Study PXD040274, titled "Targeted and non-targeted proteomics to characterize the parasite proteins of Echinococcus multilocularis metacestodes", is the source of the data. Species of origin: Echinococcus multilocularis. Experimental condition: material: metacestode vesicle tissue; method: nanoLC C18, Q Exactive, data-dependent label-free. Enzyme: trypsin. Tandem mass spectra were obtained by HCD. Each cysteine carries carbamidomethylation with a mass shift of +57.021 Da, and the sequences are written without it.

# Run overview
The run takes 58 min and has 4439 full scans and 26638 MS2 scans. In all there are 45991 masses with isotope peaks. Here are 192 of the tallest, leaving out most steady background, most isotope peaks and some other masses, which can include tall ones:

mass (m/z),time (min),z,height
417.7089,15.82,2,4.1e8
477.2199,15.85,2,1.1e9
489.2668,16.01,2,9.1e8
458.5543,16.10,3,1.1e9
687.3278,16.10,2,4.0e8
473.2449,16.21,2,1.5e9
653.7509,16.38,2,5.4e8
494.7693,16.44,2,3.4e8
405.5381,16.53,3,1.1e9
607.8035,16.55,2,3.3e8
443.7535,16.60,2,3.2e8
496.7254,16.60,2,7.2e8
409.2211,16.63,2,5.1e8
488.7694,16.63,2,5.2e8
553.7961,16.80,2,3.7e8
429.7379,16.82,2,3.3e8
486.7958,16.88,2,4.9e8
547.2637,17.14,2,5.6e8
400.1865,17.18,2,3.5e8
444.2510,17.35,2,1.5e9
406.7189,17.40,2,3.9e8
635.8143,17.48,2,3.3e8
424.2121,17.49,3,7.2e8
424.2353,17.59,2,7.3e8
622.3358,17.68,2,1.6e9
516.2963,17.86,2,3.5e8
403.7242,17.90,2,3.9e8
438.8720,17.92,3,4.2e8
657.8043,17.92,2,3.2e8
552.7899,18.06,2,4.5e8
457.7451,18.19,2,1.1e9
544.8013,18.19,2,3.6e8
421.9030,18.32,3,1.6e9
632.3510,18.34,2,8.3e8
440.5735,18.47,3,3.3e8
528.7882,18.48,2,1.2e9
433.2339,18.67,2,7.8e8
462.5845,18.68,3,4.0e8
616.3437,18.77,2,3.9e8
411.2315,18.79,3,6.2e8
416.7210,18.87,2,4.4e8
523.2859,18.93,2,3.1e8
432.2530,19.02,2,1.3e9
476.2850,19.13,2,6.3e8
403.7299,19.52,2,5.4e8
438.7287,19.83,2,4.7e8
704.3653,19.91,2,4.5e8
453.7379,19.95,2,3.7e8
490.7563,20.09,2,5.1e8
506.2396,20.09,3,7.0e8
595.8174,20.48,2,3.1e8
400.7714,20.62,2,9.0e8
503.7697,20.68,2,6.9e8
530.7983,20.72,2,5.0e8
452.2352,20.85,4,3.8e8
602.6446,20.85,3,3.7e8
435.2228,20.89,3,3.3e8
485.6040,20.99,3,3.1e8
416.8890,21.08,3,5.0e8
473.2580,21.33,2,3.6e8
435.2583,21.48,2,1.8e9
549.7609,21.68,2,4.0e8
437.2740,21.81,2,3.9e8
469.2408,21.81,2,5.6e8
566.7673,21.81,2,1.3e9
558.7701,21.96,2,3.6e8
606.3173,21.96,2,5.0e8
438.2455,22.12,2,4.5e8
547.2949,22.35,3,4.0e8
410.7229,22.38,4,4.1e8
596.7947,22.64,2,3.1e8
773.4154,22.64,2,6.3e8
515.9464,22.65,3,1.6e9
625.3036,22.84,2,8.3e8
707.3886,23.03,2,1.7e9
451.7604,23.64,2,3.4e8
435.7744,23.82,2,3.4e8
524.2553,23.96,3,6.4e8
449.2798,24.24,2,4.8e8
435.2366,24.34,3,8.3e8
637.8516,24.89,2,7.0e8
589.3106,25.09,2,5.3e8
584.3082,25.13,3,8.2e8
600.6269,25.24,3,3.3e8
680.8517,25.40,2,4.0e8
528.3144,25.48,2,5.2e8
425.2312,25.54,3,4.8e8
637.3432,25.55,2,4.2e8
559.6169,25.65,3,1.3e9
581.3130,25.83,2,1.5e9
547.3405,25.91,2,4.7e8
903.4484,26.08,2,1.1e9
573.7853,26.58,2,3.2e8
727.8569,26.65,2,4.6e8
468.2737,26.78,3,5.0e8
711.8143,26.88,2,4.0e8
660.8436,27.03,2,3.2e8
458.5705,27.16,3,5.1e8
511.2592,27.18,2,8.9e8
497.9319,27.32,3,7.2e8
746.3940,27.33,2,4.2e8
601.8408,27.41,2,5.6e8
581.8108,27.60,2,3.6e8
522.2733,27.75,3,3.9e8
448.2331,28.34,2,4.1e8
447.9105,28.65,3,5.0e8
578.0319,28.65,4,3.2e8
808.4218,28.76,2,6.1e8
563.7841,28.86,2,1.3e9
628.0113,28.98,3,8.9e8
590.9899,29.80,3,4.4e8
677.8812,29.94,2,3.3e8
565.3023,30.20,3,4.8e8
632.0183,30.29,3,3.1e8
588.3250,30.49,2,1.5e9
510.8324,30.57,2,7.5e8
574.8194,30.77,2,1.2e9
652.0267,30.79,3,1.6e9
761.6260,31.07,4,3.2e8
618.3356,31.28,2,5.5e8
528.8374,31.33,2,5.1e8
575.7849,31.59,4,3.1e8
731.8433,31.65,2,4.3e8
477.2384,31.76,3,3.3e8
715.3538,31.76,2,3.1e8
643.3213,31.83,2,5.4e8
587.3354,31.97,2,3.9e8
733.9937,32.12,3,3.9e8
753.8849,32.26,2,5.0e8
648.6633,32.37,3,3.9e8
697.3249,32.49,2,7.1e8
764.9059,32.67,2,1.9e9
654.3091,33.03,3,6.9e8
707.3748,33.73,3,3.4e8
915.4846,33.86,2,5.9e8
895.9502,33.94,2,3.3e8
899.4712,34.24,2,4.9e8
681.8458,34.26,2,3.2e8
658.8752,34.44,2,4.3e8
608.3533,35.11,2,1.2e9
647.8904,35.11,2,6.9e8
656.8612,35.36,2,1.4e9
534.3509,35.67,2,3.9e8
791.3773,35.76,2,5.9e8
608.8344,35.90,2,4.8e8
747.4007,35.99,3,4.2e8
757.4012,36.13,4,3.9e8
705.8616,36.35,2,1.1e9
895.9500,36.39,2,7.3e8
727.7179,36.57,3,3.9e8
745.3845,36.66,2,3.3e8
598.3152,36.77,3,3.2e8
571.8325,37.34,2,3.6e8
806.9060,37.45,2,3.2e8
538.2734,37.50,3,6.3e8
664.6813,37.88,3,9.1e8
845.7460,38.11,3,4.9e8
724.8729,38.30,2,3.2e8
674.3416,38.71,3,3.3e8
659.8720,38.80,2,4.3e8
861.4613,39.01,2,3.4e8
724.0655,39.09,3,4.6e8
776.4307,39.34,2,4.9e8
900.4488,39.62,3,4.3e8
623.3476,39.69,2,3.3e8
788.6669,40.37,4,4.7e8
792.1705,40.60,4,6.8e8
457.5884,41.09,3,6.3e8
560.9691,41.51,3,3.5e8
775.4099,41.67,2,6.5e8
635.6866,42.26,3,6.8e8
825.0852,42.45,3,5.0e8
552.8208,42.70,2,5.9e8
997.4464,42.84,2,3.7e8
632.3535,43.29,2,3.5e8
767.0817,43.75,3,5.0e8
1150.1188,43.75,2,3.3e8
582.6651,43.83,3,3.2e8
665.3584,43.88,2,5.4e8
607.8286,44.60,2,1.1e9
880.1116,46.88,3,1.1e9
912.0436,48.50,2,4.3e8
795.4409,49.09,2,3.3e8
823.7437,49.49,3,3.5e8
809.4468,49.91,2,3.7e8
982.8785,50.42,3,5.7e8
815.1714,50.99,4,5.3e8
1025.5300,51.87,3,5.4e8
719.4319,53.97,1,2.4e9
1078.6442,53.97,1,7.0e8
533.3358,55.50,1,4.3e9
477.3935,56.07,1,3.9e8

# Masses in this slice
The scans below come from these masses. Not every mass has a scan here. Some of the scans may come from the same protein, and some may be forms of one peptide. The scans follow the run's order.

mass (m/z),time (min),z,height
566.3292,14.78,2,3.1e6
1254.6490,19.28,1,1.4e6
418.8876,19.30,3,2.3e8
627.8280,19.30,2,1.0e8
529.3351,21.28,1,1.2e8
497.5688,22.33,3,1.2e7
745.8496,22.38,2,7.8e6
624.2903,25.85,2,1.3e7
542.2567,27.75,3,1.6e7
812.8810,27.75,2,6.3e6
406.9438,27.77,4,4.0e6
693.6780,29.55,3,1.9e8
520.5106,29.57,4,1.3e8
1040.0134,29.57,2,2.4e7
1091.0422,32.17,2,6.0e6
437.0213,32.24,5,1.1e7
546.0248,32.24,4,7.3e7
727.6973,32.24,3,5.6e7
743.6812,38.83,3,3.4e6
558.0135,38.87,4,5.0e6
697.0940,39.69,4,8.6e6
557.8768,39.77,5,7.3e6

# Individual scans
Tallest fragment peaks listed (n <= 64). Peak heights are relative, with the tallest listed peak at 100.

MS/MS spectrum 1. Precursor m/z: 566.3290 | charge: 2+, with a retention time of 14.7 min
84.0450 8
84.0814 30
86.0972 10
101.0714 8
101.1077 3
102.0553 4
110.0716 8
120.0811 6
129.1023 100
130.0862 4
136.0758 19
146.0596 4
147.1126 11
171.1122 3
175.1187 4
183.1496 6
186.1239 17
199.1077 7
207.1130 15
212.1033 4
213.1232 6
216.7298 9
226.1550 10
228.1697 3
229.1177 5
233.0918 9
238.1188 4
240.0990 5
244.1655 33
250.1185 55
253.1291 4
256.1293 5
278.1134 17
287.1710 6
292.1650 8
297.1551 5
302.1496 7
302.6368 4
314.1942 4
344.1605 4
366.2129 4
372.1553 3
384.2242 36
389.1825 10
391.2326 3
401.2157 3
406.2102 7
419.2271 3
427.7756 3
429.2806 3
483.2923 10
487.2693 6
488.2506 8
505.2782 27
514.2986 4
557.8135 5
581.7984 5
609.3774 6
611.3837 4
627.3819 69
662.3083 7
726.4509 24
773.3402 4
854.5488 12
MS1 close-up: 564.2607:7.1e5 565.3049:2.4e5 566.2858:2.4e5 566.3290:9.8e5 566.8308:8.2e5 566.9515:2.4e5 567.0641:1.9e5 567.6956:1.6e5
What it could be:
#1 NYKVPTGKPK 0.99
Peaks accounted for: imm. K-NH3 = 84.0814 | imm. K = 101.1077 | y1-H2O = 129.1023 | y1-NH3 = 130.0862 | imm. Y = 136.0758 | y1 = 147.1126 | internal PT-CO = 171.1122 | internal GK = 186.1239 | internal PT = 199.1077 | y2-H2O = 226.1550 | internal KV = 228.1697 | internal PTG-H2O = 238.1188 | y2 = 244.1655 | a2 = 250.1185 | internal PTG = 256.1293 | b2 = 278.1134 | internal TGK = 287.1710 | internal YK = 292.1650 | y6++ = 314.1942 | internal PTGK = 384.2242 | b3-NH3 = 389.1825 | internal YKV = 391.2326 | b3 = 406.2102 | y8++ = 427.7756 | y4 = 429.2806 | b4-H2O = 487.2693 | b4-NH3 = 488.2506 | b4 = 505.2782 | p-NH3++ = 557.8135 | y6-H2O = 609.3774 | y6 = 627.3819 | y7 = 726.4509 | y8 = 854.5488

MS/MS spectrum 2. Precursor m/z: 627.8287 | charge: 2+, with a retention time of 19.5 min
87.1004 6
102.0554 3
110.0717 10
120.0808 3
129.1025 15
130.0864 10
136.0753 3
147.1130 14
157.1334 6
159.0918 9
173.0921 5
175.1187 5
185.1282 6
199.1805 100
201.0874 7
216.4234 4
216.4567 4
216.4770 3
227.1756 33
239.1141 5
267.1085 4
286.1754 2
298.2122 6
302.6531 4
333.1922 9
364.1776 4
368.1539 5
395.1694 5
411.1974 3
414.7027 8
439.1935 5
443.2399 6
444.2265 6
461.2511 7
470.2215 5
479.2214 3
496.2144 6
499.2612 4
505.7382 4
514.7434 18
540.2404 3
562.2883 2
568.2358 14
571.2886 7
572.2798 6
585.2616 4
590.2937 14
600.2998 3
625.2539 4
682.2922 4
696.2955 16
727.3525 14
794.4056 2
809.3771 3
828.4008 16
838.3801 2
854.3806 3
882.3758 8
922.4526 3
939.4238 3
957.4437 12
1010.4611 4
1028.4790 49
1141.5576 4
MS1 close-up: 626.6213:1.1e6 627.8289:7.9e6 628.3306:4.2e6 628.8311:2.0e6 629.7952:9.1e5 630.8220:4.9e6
What it could be:
#1 IIAETHEQWK 0.99
Peaks accounted for: imm. E = 102.0554 | imm. H = 110.0717 | y1-H2O = 129.1025 | y1-NH3 = 130.0864 | y1 = 147.1130 | internal IA-CO = 157.1334 | imm. W = 159.0918 | internal AE-CO = 173.0921 | internal IA = 185.1282 | a2 = 199.1805 | internal AE = 201.0874 | b2 = 227.1756 | internal TH = 239.1141 | internal HE = 267.1085 | b3 = 298.2122 | y2 = 333.1922 | y5++ = 364.1776 | internal ETH = 368.1539 | internal HEQ = 395.1694 | y6++ = 414.7027 | internal AETH = 439.1935 | y3-H2O = 443.2399 | y3-NH3 = 444.2265 | y3 = 461.2511 | y7-H2O++ = 470.2215 | y7++ = 479.2214 | internal THEQ = 496.2144 | y8-H2O++ = 505.7382 | y8++ = 514.7434 | y9++ = 571.2886 | y4-H2O = 572.2798 | y4 = 590.2937 | y5 = 727.3525 | b7 = 794.4056 | y6 = 828.4008 | y7-H2O = 939.4238 | y7 = 957.4437 | y8-H2O = 1010.4611 | y8 = 1028.4790 | y9 = 1141.5576

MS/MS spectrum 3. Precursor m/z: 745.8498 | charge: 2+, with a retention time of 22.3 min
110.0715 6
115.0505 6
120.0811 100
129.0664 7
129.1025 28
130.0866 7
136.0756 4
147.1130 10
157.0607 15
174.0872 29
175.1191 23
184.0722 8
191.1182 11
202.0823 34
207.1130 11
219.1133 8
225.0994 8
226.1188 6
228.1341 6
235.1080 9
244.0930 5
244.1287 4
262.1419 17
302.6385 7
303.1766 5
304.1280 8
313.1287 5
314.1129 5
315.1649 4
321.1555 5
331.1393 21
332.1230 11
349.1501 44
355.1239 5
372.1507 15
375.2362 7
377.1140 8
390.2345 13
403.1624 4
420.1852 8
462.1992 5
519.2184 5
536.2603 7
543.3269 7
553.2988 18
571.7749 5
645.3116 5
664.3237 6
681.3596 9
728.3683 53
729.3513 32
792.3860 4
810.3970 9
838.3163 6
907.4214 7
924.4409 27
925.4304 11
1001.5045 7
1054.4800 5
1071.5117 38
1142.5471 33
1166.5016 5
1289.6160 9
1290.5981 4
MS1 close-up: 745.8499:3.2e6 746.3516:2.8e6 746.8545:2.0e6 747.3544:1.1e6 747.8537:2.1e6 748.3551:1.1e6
What it could be:
#1 NSFAFNEQYKDK 0.99
Peaks accounted for: imm. F = 120.0811 | y1-H2O = 129.1025 | y1-NH3 = 130.0866 | imm. Y = 136.0756 | y1 = 147.1130 | a2 = 174.0872 | b2-H2O = 184.0722 | internal FA-CO = 191.1182 | b2 = 202.0823 | internal SF-CO = 207.1130 | internal FA = 219.1133 | internal SF = 235.1080 | internal NE = 244.0930 | y2-H2O = 244.1287 | y2 = 262.1419 | a3 = 321.1555 | b3-H2O = 331.1393 | b3-NH3 = 332.1230 | b3 = 349.1501 | internal NEQ = 372.1507 | y3 = 390.2345 | b4-NH3 = 403.1624 | b4 = 420.1852 | internal AFNE = 462.1992 | internal FNEQ = 519.2184 | y8++ = 536.2603 | y4 = 553.2988 | y9++ = 571.7749 | y10++ = 645.3116 | y5-NH3 = 664.3237 | y5 = 681.3596 | y6-H2O = 792.3860 | y6 = 810.3970 | y7-NH3 = 907.4214 | y7 = 924.4409 | y8-NH3 = 1054.4800 | y8 = 1071.5117 | y9 = 1142.5471 | y10 = 1289.6160

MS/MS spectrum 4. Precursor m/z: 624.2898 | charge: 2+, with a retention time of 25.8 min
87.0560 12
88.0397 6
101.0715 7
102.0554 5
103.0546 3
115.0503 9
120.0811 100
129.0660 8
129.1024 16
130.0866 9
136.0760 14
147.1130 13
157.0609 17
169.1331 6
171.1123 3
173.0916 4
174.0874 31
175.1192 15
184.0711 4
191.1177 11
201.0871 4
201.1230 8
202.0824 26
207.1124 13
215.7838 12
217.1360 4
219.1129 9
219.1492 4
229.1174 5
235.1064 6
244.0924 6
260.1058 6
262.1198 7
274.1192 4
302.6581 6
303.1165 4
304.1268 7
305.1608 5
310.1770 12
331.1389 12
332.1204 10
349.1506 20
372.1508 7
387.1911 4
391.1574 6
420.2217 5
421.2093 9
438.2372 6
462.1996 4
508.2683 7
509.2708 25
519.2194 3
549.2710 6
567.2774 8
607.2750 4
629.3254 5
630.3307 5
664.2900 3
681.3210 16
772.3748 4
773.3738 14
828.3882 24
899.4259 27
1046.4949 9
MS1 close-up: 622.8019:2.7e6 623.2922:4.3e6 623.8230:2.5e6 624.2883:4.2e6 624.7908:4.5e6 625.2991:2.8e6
Relative to scan 3, this peptide measures about 243.12 Da lighter. Recurring here: that scan's b2, b3 and y1. Shifted by that mass: scan 3's y4 to 310.1770 (y2 here), y5 to 438.2372 (y3 here), y6 to 567.2774 (y4 here), y7 to 681.3210 (y5 here), y8 to 828.3882 (y6 here).
What it could be:
#1 NSFAFNEQYK 0.99
Peaks accounted for: a1 = 87.0560 | imm. Q = 101.0715 | imm. E = 102.0554 | imm. F = 120.0811 | y1-H2O = 129.1024 | y1-NH3 = 130.0866 | imm. Y = 136.0760 | y1 = 147.1130 | a2 = 174.0874 | b2-H2O = 184.0711 | internal FA-CO = 191.1177 | b2 = 202.0824 | internal SF-CO = 207.1124 | internal FA = 219.1129 | internal SF = 235.1064 | internal NE = 244.0924 | internal FN = 262.1198 | y2 = 310.1770 | b3-H2O = 331.1389 | b3-NH3 = 332.1204 | b3 = 349.1506 | internal NEQ = 372.1508 | y3-H2O = 420.2217 | y3-NH3 = 421.2093 | y3 = 438.2372 | internal AFNE = 462.1996 | internal FNEQ = 519.2194 | y4-H2O = 549.2710 | y4 = 567.2774 | y5-NH3 = 664.2900 | y5 = 681.3210 | y6 = 828.3882 | y7 = 899.4259 | y8 = 1046.4949

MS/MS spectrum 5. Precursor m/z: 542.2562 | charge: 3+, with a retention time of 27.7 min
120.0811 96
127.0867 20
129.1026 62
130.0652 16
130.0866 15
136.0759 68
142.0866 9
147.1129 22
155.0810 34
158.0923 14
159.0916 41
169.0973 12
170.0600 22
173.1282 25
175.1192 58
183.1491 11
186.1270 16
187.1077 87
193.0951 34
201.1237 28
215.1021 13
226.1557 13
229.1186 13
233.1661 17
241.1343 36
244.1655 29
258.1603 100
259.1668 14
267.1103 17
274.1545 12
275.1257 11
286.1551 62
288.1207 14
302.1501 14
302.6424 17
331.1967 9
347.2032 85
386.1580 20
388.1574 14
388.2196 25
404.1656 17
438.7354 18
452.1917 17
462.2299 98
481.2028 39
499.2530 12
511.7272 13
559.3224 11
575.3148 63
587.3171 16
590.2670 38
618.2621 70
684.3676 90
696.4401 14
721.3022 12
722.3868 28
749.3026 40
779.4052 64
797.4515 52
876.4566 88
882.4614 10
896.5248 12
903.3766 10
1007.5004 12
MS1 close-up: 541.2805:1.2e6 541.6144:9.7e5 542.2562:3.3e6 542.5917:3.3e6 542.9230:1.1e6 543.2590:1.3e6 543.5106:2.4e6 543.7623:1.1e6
What it could be:
#1 DVEHHMPGFLDATR 0.99
Peaks accounted for: imm. F = 120.0811 | internal PG-CO = 127.0867 | internal PG = 155.0810 | y1-NH3 = 158.0923 | y1 = 175.1192 | a2 = 187.1077 | internal VE-CO = 201.1237 | b2 = 215.1021 | internal VE = 229.1186 | internal EH = 267.1103 | internal HH = 275.1257 | internal DAT = 288.1207 | internal PGF = 302.1501 | y3 = 347.2032 | internal EHH-H2O = 386.1580 | internal EHH = 404.1656 | y8++ = 438.7354 | b8++ = 452.1917 | y4 = 462.2299 | b4 = 481.2028 | y5 = 575.3148 | a5 = 590.2670 | b5 = 618.2621 | y6 = 722.3868 | b6 = 749.3026 | y7 = 779.4052 | y8 = 876.4566 | b8 = 903.3766 | y9 = 1007.5004

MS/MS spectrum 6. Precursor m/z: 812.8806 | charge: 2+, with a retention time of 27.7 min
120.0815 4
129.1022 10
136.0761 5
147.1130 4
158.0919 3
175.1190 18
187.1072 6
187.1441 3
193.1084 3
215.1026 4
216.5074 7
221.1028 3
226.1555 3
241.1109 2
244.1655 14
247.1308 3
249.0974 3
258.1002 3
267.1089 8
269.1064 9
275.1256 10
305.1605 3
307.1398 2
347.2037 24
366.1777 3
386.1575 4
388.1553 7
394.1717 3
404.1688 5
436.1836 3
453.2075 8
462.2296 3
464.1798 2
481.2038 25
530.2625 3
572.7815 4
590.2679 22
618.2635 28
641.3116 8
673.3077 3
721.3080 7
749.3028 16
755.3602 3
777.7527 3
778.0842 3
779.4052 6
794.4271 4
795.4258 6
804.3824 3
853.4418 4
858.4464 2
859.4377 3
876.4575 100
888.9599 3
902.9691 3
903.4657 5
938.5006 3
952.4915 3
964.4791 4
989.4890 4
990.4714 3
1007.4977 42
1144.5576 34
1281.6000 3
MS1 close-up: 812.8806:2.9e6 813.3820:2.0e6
Same neutral mass as scan 5, at another charge and at about the same time. Recurring here: scan 5's b5, b6, y1, y3, y4, y7, y8 and y9.
What it could be:
#1 DVEHHMPGFLDATR 0.99
Peaks accounted for: imm. F = 120.0815 | y1-NH3 = 158.0919 | y1 = 175.1190 | a2 = 187.1072 | b2 = 215.1026 | internal HM-CO = 241.1109 | internal HH-CO = 247.1308 | internal EH-H2O = 249.0974 | internal EH = 267.1089 | internal HM = 269.1064 | internal HH = 275.1256 | y3 = 347.2037 | internal VEH = 366.1777 | internal EHH-H2O = 386.1575 | internal EHH = 404.1688 | a4 = 453.2075 | y4 = 462.2296 | b4 = 481.2038 | internal PGFLD = 530.2625 | y10++ = 572.7815 | a5 = 590.2679 | b5 = 618.2635 | y11++ = 641.3116 | a6 = 721.3080 | b6 = 749.3028 | y13++ = 755.3602 | y7 = 779.4052 | y8-H2O = 858.4464 | y8-NH3 = 859.4377 | y8 = 876.4575 | y9-H2O = 989.4890 | y9-NH3 = 990.4714 | y9 = 1007.4977 | y10 = 1144.5576

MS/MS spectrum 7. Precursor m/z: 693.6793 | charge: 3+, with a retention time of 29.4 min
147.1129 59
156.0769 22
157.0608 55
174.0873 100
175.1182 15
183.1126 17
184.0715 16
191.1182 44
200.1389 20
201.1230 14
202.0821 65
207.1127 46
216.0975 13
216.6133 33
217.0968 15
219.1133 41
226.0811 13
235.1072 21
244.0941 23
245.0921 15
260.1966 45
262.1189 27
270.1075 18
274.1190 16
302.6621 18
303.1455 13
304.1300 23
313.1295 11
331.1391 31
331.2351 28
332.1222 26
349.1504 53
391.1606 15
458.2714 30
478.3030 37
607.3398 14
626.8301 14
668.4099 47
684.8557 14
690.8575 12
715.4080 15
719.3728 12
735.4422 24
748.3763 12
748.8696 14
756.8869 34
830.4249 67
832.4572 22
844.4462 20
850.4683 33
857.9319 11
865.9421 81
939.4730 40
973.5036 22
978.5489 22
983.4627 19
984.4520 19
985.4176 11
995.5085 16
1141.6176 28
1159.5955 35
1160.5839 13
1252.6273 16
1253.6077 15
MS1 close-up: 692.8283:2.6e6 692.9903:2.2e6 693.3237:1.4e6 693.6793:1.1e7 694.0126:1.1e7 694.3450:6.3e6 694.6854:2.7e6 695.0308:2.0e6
Compared with scan 3, this peptide measures about 588.33 Da heavier. The peaks in common include that scan's b2, b3 and y1. Shifted by that mass, divided by the ion's charge: scan 3's y2 to 850.4683 (y7 here), y3 to 978.5489 (y8 here), y4 to 1141.6176 (y9 here), y8++ to 830.4249 (y13++ here), y9++ to 865.9421 (y14++ here).
What it could be:
#1 NSFAFNEQYKDKEFALK 0.99
Peaks accounted for: y1 = 147.1129 | a2 = 174.0873 | b2-H2O = 184.0715 | internal FA-CO = 191.1182 | b2 = 202.0821 | internal SF-CO = 207.1127 | internal NE-CO = 216.0975 | internal SF-H2O = 217.0968 | internal FA = 219.1133 | internal NE-H2O = 226.0811 | internal SF = 235.1072 | internal NE = 244.0941 | y2 = 260.1966 | internal FN = 262.1189 | b3-H2O = 331.1391 | y3 = 331.2351 | b3-NH3 = 332.1222 | b3 = 349.1504 | internal FNE = 391.1606 | y4 = 478.3030 | y5 = 607.3398 | y10-NH3++ = 626.8301 | y11-H2O++ = 690.8575 | y6 = 735.4422 | y12-NH3++ = 748.3763 | y12++ = 756.8869 | y13++ = 830.4249 | y7-H2O = 832.4572 | y7 = 850.4683 | y14++ = 865.9421 | y15++ = 939.4730 | y8 = 978.5489 | y9 = 1141.6176

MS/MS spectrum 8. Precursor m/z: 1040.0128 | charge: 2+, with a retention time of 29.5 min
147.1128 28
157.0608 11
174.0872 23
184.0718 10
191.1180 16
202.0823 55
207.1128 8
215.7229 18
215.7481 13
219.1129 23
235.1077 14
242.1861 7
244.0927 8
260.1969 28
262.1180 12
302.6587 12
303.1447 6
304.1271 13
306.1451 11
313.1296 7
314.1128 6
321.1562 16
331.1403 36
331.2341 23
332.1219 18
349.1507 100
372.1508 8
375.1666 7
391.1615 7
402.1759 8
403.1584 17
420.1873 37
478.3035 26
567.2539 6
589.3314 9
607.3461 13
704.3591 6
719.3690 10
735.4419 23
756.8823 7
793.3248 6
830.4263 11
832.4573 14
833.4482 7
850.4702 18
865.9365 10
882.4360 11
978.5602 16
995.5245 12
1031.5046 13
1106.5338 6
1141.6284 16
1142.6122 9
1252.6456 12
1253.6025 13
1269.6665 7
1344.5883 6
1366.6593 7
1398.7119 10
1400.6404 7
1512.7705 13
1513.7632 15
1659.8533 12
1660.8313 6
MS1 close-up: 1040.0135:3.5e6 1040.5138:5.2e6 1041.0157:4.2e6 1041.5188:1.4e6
Same neutral mass as scan 7, in a different charge state and at about the same time. Shared peaks include scan 7's y5, y6, y7, y8, y9, y12++, y13++ and y14++.
What it could be:
#1 NSFAFNEQYKDKEFALK 0.99
Peaks accounted for: y1 = 147.1128 | a2 = 174.0872 | b2-H2O = 184.0718 | internal FA-CO = 191.1180 | b2 = 202.0823 | internal SF-CO = 207.1128 | internal FA = 219.1129 | internal SF = 235.1077 | y2-H2O = 242.1861 | internal NE = 244.0927 | y2 = 260.1969 | internal FN = 262.1180 | internal SFA = 306.1451 | a3 = 321.1562 | b3-H2O = 331.1403 | y3 = 331.2341 | b3-NH3 = 332.1219 | b3 = 349.1507 | internal NEQ = 372.1508 | internal FNE = 391.1615 | b4-H2O = 402.1759 | b4-NH3 = 403.1584 | b4 = 420.1873 | y4 = 478.3035 | b5 = 567.2539 | y5-H2O = 589.3314 | y5 = 607.3461 | y6 = 735.4419 | y12++ = 756.8823 | b7-NH3 = 793.3248 | y13++ = 830.4263 | y7-H2O = 832.4573 | y7-NH3 = 833.4482 | y7 = 850.4702 | y14++ = 865.9365 | y8 = 978.5602 | p-NH3++ = 1031.5046 | y9 = 1141.6284 | y10-NH3 = 1252.6456 | b11 = 1344.5883 | y11 = 1398.7119 | y12 = 1512.7705 | y12 isotope = 1513.7632 | y13 = 1659.8533

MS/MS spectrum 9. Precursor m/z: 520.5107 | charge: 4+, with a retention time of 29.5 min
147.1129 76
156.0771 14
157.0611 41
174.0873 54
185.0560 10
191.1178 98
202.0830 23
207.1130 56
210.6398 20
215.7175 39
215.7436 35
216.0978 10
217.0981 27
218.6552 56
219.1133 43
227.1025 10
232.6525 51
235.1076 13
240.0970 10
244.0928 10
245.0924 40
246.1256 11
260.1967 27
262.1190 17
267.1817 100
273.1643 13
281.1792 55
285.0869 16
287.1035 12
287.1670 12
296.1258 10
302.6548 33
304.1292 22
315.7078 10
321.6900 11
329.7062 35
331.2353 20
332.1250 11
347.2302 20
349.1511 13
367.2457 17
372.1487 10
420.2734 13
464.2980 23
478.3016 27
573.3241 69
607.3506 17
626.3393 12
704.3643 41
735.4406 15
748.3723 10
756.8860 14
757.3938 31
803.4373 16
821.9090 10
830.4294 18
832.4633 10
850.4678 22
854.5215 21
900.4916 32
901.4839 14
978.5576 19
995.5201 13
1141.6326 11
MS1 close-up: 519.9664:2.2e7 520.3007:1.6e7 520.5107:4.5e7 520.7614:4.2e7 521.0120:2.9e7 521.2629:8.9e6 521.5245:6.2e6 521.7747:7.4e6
The same neutral mass as scan 7, in a different charge state and at about the same time. Recurring here: scan 7's y4, y5, y6, y7, y8, y9, y12++ and y13++.
What it could be:
#1 NSFAFNEQYKDKEFALK 0.99
Peaks accounted for: y1 = 147.1129 | a2 = 174.0873 | b2-NH3 = 185.0560 | b2 = 202.0830 | y2 = 260.1967 | y3 = 331.2353 | b3-NH3 = 332.1250 | b3 = 349.1511 | internal NEQ = 372.1487 | y4 = 478.3016 | y5 = 607.3506 | y10-H2O++ = 626.3393 | y6 = 735.4406 | y12-NH3++ = 748.3723 | y12++ = 756.8860 | y13-NH3++ = 821.9090 | y13++ = 830.4294 | y7-H2O = 832.4633 | y7 = 850.4678 | y8 = 978.5576 | y9 = 1141.6326
Probable co-eluting peptide: LPRPPPPVMPESLK [z=3] - y3 = 347.2302 | b3 = 367.2457 | b4 = 464.2980 | y5 = 573.3241 | y6 = 704.3643 | y7 = 803.4373 | b8 = 854.5215 | y8 = 900.4916

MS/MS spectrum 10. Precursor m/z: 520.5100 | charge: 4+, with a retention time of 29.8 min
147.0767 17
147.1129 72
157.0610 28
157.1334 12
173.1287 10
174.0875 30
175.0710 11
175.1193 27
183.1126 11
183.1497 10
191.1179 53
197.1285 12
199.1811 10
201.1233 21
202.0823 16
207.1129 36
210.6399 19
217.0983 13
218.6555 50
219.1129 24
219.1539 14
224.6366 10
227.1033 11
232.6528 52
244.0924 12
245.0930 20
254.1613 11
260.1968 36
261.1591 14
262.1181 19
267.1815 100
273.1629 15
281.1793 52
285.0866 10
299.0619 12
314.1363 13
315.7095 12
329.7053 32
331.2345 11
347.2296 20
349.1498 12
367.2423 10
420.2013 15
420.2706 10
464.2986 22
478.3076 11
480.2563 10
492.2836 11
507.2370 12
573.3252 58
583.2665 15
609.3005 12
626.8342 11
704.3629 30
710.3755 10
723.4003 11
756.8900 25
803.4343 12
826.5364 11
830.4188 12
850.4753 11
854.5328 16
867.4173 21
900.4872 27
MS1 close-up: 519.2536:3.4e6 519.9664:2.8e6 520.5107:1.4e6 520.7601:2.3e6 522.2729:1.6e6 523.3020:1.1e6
Same neutral mass as scan 8, at another charge and at about the same time. Shared peaks include scan 8's b3, y1, y2, y3, y4, y7, y12++ and y13++.
What it could be:
#1 NSFAFNEQYKDKEFALK 0.99
Peaks accounted for: y1 = 147.1129 | a2 = 174.0875 | b2 = 202.0823 | y2 = 260.1968 | y3 = 331.2345 | b3 = 349.1498 | y4 = 478.3076 | y10-NH3++ = 626.8342 | y12++ = 756.8900 | y13++ = 830.4188 | y7 = 850.4753

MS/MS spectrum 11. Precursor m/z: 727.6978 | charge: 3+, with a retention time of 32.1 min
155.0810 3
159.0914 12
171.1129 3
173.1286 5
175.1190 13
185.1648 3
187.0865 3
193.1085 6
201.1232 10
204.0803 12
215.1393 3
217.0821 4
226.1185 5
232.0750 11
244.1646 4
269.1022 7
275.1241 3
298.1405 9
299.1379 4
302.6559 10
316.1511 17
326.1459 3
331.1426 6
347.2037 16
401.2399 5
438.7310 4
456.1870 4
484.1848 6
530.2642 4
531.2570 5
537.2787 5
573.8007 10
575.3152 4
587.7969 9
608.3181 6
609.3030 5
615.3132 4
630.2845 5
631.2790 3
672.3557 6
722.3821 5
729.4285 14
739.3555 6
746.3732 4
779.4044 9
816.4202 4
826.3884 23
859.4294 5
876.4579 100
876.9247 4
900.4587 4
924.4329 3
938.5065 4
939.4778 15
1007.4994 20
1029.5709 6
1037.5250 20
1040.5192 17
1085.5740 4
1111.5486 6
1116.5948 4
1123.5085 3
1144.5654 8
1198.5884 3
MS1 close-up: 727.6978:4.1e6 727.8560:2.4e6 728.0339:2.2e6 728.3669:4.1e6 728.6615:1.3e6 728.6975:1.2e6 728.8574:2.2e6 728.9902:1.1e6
Compared with scan 5, the neutral mass is about 556.32 Da heavier. The peaks in common include that scan's y1, y3, y5, y6, y7, y8, y8++ and y9. Shifted by that mass: that scan's b4 to 1037.5250 (b9 here).
What it could be:
#1 LSDIKDVEHHMPGFLDATR 0.99
Peaks accounted for: internal PG = 155.0810 | a2 = 173.1286 | y1 = 175.1190 | b2 = 201.1232 | internal HH = 275.1241 | b3-H2O = 298.1405 | b3 = 316.1511 | y3 = 347.2037 | y8++ = 438.7310 | internal PGFLD = 530.2642 | y5 = 575.3152 | b10++ = 587.7969 | b6 = 672.3557 | y6 = 722.3821 | y7 = 779.4044 | y8-NH3 = 859.4294 | y8 = 876.4579 | y15++ = 876.9247 | b8 = 900.4587 | y9 = 1007.4994 | b9 = 1037.5250 | y10 = 1144.5654

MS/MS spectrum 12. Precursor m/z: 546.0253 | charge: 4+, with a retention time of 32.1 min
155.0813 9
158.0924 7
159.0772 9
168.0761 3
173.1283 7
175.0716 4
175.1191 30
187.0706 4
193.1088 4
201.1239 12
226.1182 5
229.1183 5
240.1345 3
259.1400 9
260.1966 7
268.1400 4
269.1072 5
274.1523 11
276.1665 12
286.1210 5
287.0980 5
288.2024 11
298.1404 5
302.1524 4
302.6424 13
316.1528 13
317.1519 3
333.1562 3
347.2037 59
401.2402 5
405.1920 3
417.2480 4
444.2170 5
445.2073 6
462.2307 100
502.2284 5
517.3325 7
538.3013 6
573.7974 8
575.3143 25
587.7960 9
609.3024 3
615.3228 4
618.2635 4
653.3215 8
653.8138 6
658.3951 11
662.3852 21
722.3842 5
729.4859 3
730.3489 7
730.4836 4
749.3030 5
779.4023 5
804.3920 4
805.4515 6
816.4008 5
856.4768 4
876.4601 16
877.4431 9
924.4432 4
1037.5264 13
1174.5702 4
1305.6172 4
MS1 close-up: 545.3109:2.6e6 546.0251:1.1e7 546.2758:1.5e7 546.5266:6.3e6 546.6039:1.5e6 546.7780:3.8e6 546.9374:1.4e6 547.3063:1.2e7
The same neutral mass as scan 11, in a different charge state and at about the same time. Shared peaks include that scan's b9, b10++, y1, y3, y5, y6, y7 and y8.
What it could be:
#1 LSDIKDVEHHMPGFLDATR 0.99
Peaks accounted for: internal PG = 155.0813 | y1-NH3 = 158.0924 | internal DA-CO = 159.0772 | a2 = 173.1283 | y1 = 175.1191 | internal DA = 187.0706 | b2 = 201.1239 | internal DI = 229.1183 | y2-NH3 = 259.1400 | internal HM = 269.1072 | y2 = 276.1665 | internal MPG = 286.1210 | b3-H2O = 298.1404 | internal PGF = 302.1524 | b3 = 316.1528 | y3 = 347.2037 | y4-H2O = 444.2170 | y4-NH3 = 445.2073 | y4 = 462.2307 | y5 = 575.3143 | b10++ = 587.7960 | b11++ = 653.3215 | y6 = 722.3842 | b13++ = 730.3489 | y7 = 779.4023 | y8 = 876.4601 | b9 = 1037.5264 | b10 = 1174.5702 | b11 = 1305.6172

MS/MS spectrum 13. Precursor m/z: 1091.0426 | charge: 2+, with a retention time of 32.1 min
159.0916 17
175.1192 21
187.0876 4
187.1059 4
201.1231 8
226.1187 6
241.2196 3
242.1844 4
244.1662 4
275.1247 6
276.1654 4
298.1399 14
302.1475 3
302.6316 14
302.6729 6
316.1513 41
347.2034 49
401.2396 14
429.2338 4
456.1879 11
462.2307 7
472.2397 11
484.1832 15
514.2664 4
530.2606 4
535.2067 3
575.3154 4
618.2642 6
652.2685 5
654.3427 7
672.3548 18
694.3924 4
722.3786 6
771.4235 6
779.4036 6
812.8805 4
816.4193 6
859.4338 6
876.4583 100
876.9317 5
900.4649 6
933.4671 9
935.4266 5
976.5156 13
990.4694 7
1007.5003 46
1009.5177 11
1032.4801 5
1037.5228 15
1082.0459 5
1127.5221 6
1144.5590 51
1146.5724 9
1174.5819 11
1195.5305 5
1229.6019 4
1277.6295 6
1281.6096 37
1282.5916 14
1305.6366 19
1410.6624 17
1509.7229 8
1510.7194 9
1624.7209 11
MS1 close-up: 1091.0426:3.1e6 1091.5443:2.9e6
Same neutral mass as scan 11, at another charge and at about the same time. The peaks in common include that scan's y3, y5, y6, y7, y8, y9, y10 and y15++.
What it could be:
#1 LSDIKDVEHHMPGFLDATR 0.99
Peaks accounted for: y1 = 175.1192 | b2 = 201.1231 | internal IK = 242.1844 | internal HH = 275.1247 | y2 = 276.1654 | b3-H2O = 298.1399 | internal PGF = 302.1475 | b3 = 316.1513 | y3 = 347.2034 | a4 = 401.2396 | b4 = 429.2338 | y4 = 462.2307 | internal DIKD = 472.2397 | internal PGFLD = 530.2606 | internal EHHM = 535.2067 | y5 = 575.3154 | b6-H2O = 654.3427 | b6 = 672.3548 | y6 = 722.3786 | b7 = 771.4235 | y7 = 779.4036 | y14++ = 812.8805 | y8-NH3 = 859.4338 | y8 = 876.4583 | y15++ = 876.9317 | b8 = 900.4649 | y16++ = 933.4671 | y9-NH3 = 990.4694 | y9 = 1007.5003 | b9 = 1037.5228 | p-H2O++ = 1082.0459 | y10-NH3 = 1127.5221 | y10 = 1144.5590 | b10 = 1174.5819 | a11 = 1277.6295 | y11 = 1281.6096 | b11 = 1305.6366 | y12 = 1410.6624 | y13 = 1509.7229 | y13 isotope = 1510.7194

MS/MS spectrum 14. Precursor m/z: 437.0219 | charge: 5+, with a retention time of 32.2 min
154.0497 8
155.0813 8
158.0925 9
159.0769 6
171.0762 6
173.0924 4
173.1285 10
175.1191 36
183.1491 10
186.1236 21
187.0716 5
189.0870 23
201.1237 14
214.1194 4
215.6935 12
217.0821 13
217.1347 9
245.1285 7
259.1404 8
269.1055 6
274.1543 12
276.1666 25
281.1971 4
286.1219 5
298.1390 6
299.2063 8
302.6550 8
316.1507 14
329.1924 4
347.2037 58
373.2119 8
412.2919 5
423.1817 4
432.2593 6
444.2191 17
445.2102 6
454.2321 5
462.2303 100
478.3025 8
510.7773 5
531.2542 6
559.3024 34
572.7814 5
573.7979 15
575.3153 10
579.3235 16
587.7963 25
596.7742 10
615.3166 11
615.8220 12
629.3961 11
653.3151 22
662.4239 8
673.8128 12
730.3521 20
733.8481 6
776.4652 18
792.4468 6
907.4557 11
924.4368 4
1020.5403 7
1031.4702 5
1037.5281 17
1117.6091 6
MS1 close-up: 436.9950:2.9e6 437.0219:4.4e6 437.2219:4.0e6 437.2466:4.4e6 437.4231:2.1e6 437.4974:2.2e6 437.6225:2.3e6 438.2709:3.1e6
The same neutral mass as scan 12, at another charge and at about the same time. Recurring here: scan 12's b10++, b11++, b13++, y1, y2, y3, y4 and y5.
What it could be:
#1 LSDIKDVEHHMPGFLDATR 0.99
Peaks accounted for: internal PG = 155.0813 | y1-NH3 = 158.0925 | internal DA-CO = 159.0769 | internal AT = 173.0924 | a2 = 173.1285 | y1 = 175.1191 | internal DA = 187.0716 | b2 = 201.1237 | y2-NH3 = 259.1404 | internal HM = 269.1055 | y2 = 276.1666 | internal MPG = 286.1219 | b3-H2O = 298.1390 | b3 = 316.1507 | y3-H2O = 329.1924 | y3 = 347.2037 | internal HMPG = 423.1817 | y4-H2O = 444.2191 | y4 = 462.2303 | y10++ = 572.7814 | y5 = 575.3153 | b10++ = 587.7963 | b11++ = 653.3151 | b13++ = 730.3521 | b9 = 1037.5281

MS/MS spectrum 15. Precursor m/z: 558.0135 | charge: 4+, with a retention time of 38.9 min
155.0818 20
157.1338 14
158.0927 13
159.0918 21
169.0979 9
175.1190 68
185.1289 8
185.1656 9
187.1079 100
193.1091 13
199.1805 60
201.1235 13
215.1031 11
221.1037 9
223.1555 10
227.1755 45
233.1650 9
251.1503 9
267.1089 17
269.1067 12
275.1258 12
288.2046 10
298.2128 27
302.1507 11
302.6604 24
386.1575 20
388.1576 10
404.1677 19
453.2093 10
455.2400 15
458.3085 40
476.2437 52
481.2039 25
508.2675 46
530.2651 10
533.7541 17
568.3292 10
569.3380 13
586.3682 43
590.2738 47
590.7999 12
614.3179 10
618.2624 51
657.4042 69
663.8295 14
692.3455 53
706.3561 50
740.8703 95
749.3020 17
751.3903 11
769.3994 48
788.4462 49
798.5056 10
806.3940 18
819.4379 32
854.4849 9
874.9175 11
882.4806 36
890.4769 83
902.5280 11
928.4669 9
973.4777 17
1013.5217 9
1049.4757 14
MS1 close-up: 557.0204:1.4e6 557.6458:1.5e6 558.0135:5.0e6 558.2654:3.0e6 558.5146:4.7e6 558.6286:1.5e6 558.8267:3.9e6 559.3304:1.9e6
Relative to scan 5, this peptide measures about 604.28 Da heavier. The peaks in common include scan 5's b2, b4, b5, b6 and y1. Shifted by that mass, divided by the ion's charge: that scan's y8++ to 740.8703 (y12++ here).
What it could be:
#1 DVEHHMPGFLDATRDWFR 0.99
Peaks accounted for: y1-NH3 = 158.0927 | imm. W = 159.0918 | y1 = 175.1190 | a2 = 187.1079 | b2 = 215.1031 | internal PGF = 302.1507 | internal EHH-H2O = 386.1575 | internal EHH = 404.1677 | a4 = 453.2093 | y7++ = 476.2437 | b4 = 481.2039 | y3 = 508.2675 | internal PGFLD = 530.2651 | y8++ = 533.7541 | b5 = 618.2624 | y10++ = 663.8295 | y11++ = 692.3455 | y12++ = 740.8703 | b6 = 749.3020 | y13++ = 806.3940 | y14++ = 874.9175 | y8-NH3 = 1049.4757
Probable co-eluting peptide: HIGFLGSGLMAQGIIR [z=3] - b2 = 251.1503 | y2 = 288.2046 | b4 = 455.2400 | y4 = 458.3085 | y5 = 586.3682 | y6 = 657.4042 | b8 = 769.3994 | y7 = 788.4462 | b9 = 882.4806 | b10 = 1013.5217

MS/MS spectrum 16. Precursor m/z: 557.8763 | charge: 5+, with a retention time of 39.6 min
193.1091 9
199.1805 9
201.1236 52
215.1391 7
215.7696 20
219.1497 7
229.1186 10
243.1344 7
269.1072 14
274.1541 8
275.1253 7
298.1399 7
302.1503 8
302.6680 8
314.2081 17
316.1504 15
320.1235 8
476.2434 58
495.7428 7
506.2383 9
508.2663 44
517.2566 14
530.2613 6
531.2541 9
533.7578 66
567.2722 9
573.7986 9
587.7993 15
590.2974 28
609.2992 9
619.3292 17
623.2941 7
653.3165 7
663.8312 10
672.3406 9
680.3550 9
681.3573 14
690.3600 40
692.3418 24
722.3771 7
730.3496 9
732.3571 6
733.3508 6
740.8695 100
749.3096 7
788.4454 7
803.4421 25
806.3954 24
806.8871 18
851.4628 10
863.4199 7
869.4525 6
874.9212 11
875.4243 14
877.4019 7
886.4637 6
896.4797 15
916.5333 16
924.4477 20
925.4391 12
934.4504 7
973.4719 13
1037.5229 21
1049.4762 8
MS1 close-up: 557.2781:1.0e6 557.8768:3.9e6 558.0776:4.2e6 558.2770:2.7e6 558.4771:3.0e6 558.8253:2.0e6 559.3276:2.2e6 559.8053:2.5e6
Relative to scan 15, this peptide measures about 556.32 Da heavier. Recurring here: scan 15's y3, y7++, y8++, y10++, y11++, y12++, y13++ and y14++. Shifted by that mass: scan 15's b4 to 1037.5229 (b9 here).
What it could be:
#1 LSDIKDVEHHMPGFLDATRDWFR 0.99
Peaks accounted for: b2 = 201.1236 | internal DI = 229.1186 | internal HM = 269.1072 | internal HH = 275.1253 | b3-H2O = 298.1399 | internal PGF = 302.1503 | b3 = 316.1504 | y7++ = 476.2434 | y3 = 508.2663 | internal PGFLD = 530.2613 | y8++ = 533.7578 | b10++ = 587.7993 | y9++ = 590.2974 | y4 = 623.2941 | b11++ = 653.3165 | y10++ = 663.8312 | y11++ = 692.3418 | b13++ = 730.3496 | y12-NH3++ = 732.3571 | y12++ = 740.8695 | y13++ = 806.3954 | y6-NH3 = 863.4199 | y14++ = 874.9212 | y14++ isotope = 875.4243 | y7-NH3 = 934.4504 | b9 = 1037.5229 | y8-NH3 = 1049.4762

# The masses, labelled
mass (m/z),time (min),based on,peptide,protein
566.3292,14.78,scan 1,NYKVPTGKPK,Inorganic pyrophosphatase (A0A068Y611)
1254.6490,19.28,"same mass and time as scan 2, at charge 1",IIAETHEQWK,Inorganic pyrophosphatase (A0A068Y611)
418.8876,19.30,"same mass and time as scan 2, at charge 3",IIAETHEQWK,Inorganic pyrophosphatase (A0A068Y611)
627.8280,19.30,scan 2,IIAETHEQWK,Inorganic pyrophosphatase (A0A068Y611)
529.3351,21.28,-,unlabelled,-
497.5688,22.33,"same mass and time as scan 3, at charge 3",NSFAFNEQYKDK,Inorganic pyrophosphatase (A0A068Y611)
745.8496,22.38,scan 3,NSFAFNEQYKDK,Inorganic pyrophosphatase (A0A068Y611)
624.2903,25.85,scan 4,NSFAFNEQYK,Inorganic pyrophosphatase (A0A068Y611)
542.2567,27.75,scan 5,DVEHHMPGFLDATR,Inorganic pyrophosphatase (A0A068Y611)
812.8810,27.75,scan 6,DVEHHMPGFLDATR,Inorganic pyrophosphatase (A0A068Y611)
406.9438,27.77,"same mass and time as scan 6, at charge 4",DVEHHMPGFLDATR,Inorganic pyrophosphatase (A0A068Y611)
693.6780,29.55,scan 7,NSFAFNEQYKDKEFALK,Inorganic pyrophosphatase (A0A068Y611)
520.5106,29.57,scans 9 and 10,NSFAFNEQYKDKEFALK,Inorganic pyrophosphatase (A0A068Y611)
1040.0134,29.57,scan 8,NSFAFNEQYKDKEFALK,Inorganic pyrophosphatase (A0A068Y611)
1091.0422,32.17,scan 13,LSDIKDVEHHMPGFLDATR,Inorganic pyrophosphatase (A0A068Y611)
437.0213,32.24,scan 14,LSDIKDVEHHMPGFLDATR,Inorganic pyrophosphatase (A0A068Y611)
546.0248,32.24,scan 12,LSDIKDVEHHMPGFLDATR,Inorganic pyrophosphatase (A0A068Y611)
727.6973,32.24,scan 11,LSDIKDVEHHMPGFLDATR,Inorganic pyrophosphatase (A0A068Y611)
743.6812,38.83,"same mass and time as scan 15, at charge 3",DVEHHMPGFLDATRDWFR,Inorganic pyrophosphatase (A0A068Y611)
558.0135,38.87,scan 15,DVEHHMPGFLDATRDWFR,Inorganic pyrophosphatase (A0A068Y611)
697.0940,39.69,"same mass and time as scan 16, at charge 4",LSDIKDVEHHMPGFLDATRDWFR,Inorganic pyrophosphatase (A0A068Y611)
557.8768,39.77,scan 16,LSDIKDVEHHMPGFLDATRDWFR,Inorganic pyrophosphatase (A0A068Y611)

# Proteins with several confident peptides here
- Scans 1, 2, 3, 4, 5, 6, 7, 8, 9, 10, 11, 12, 13, 14, 15 and 16: 9 peptides of Inorganic pyrophosphatase (EmuJ_000487400, A0A068Y611). These scans cover residues 169-228 of its 288 residues.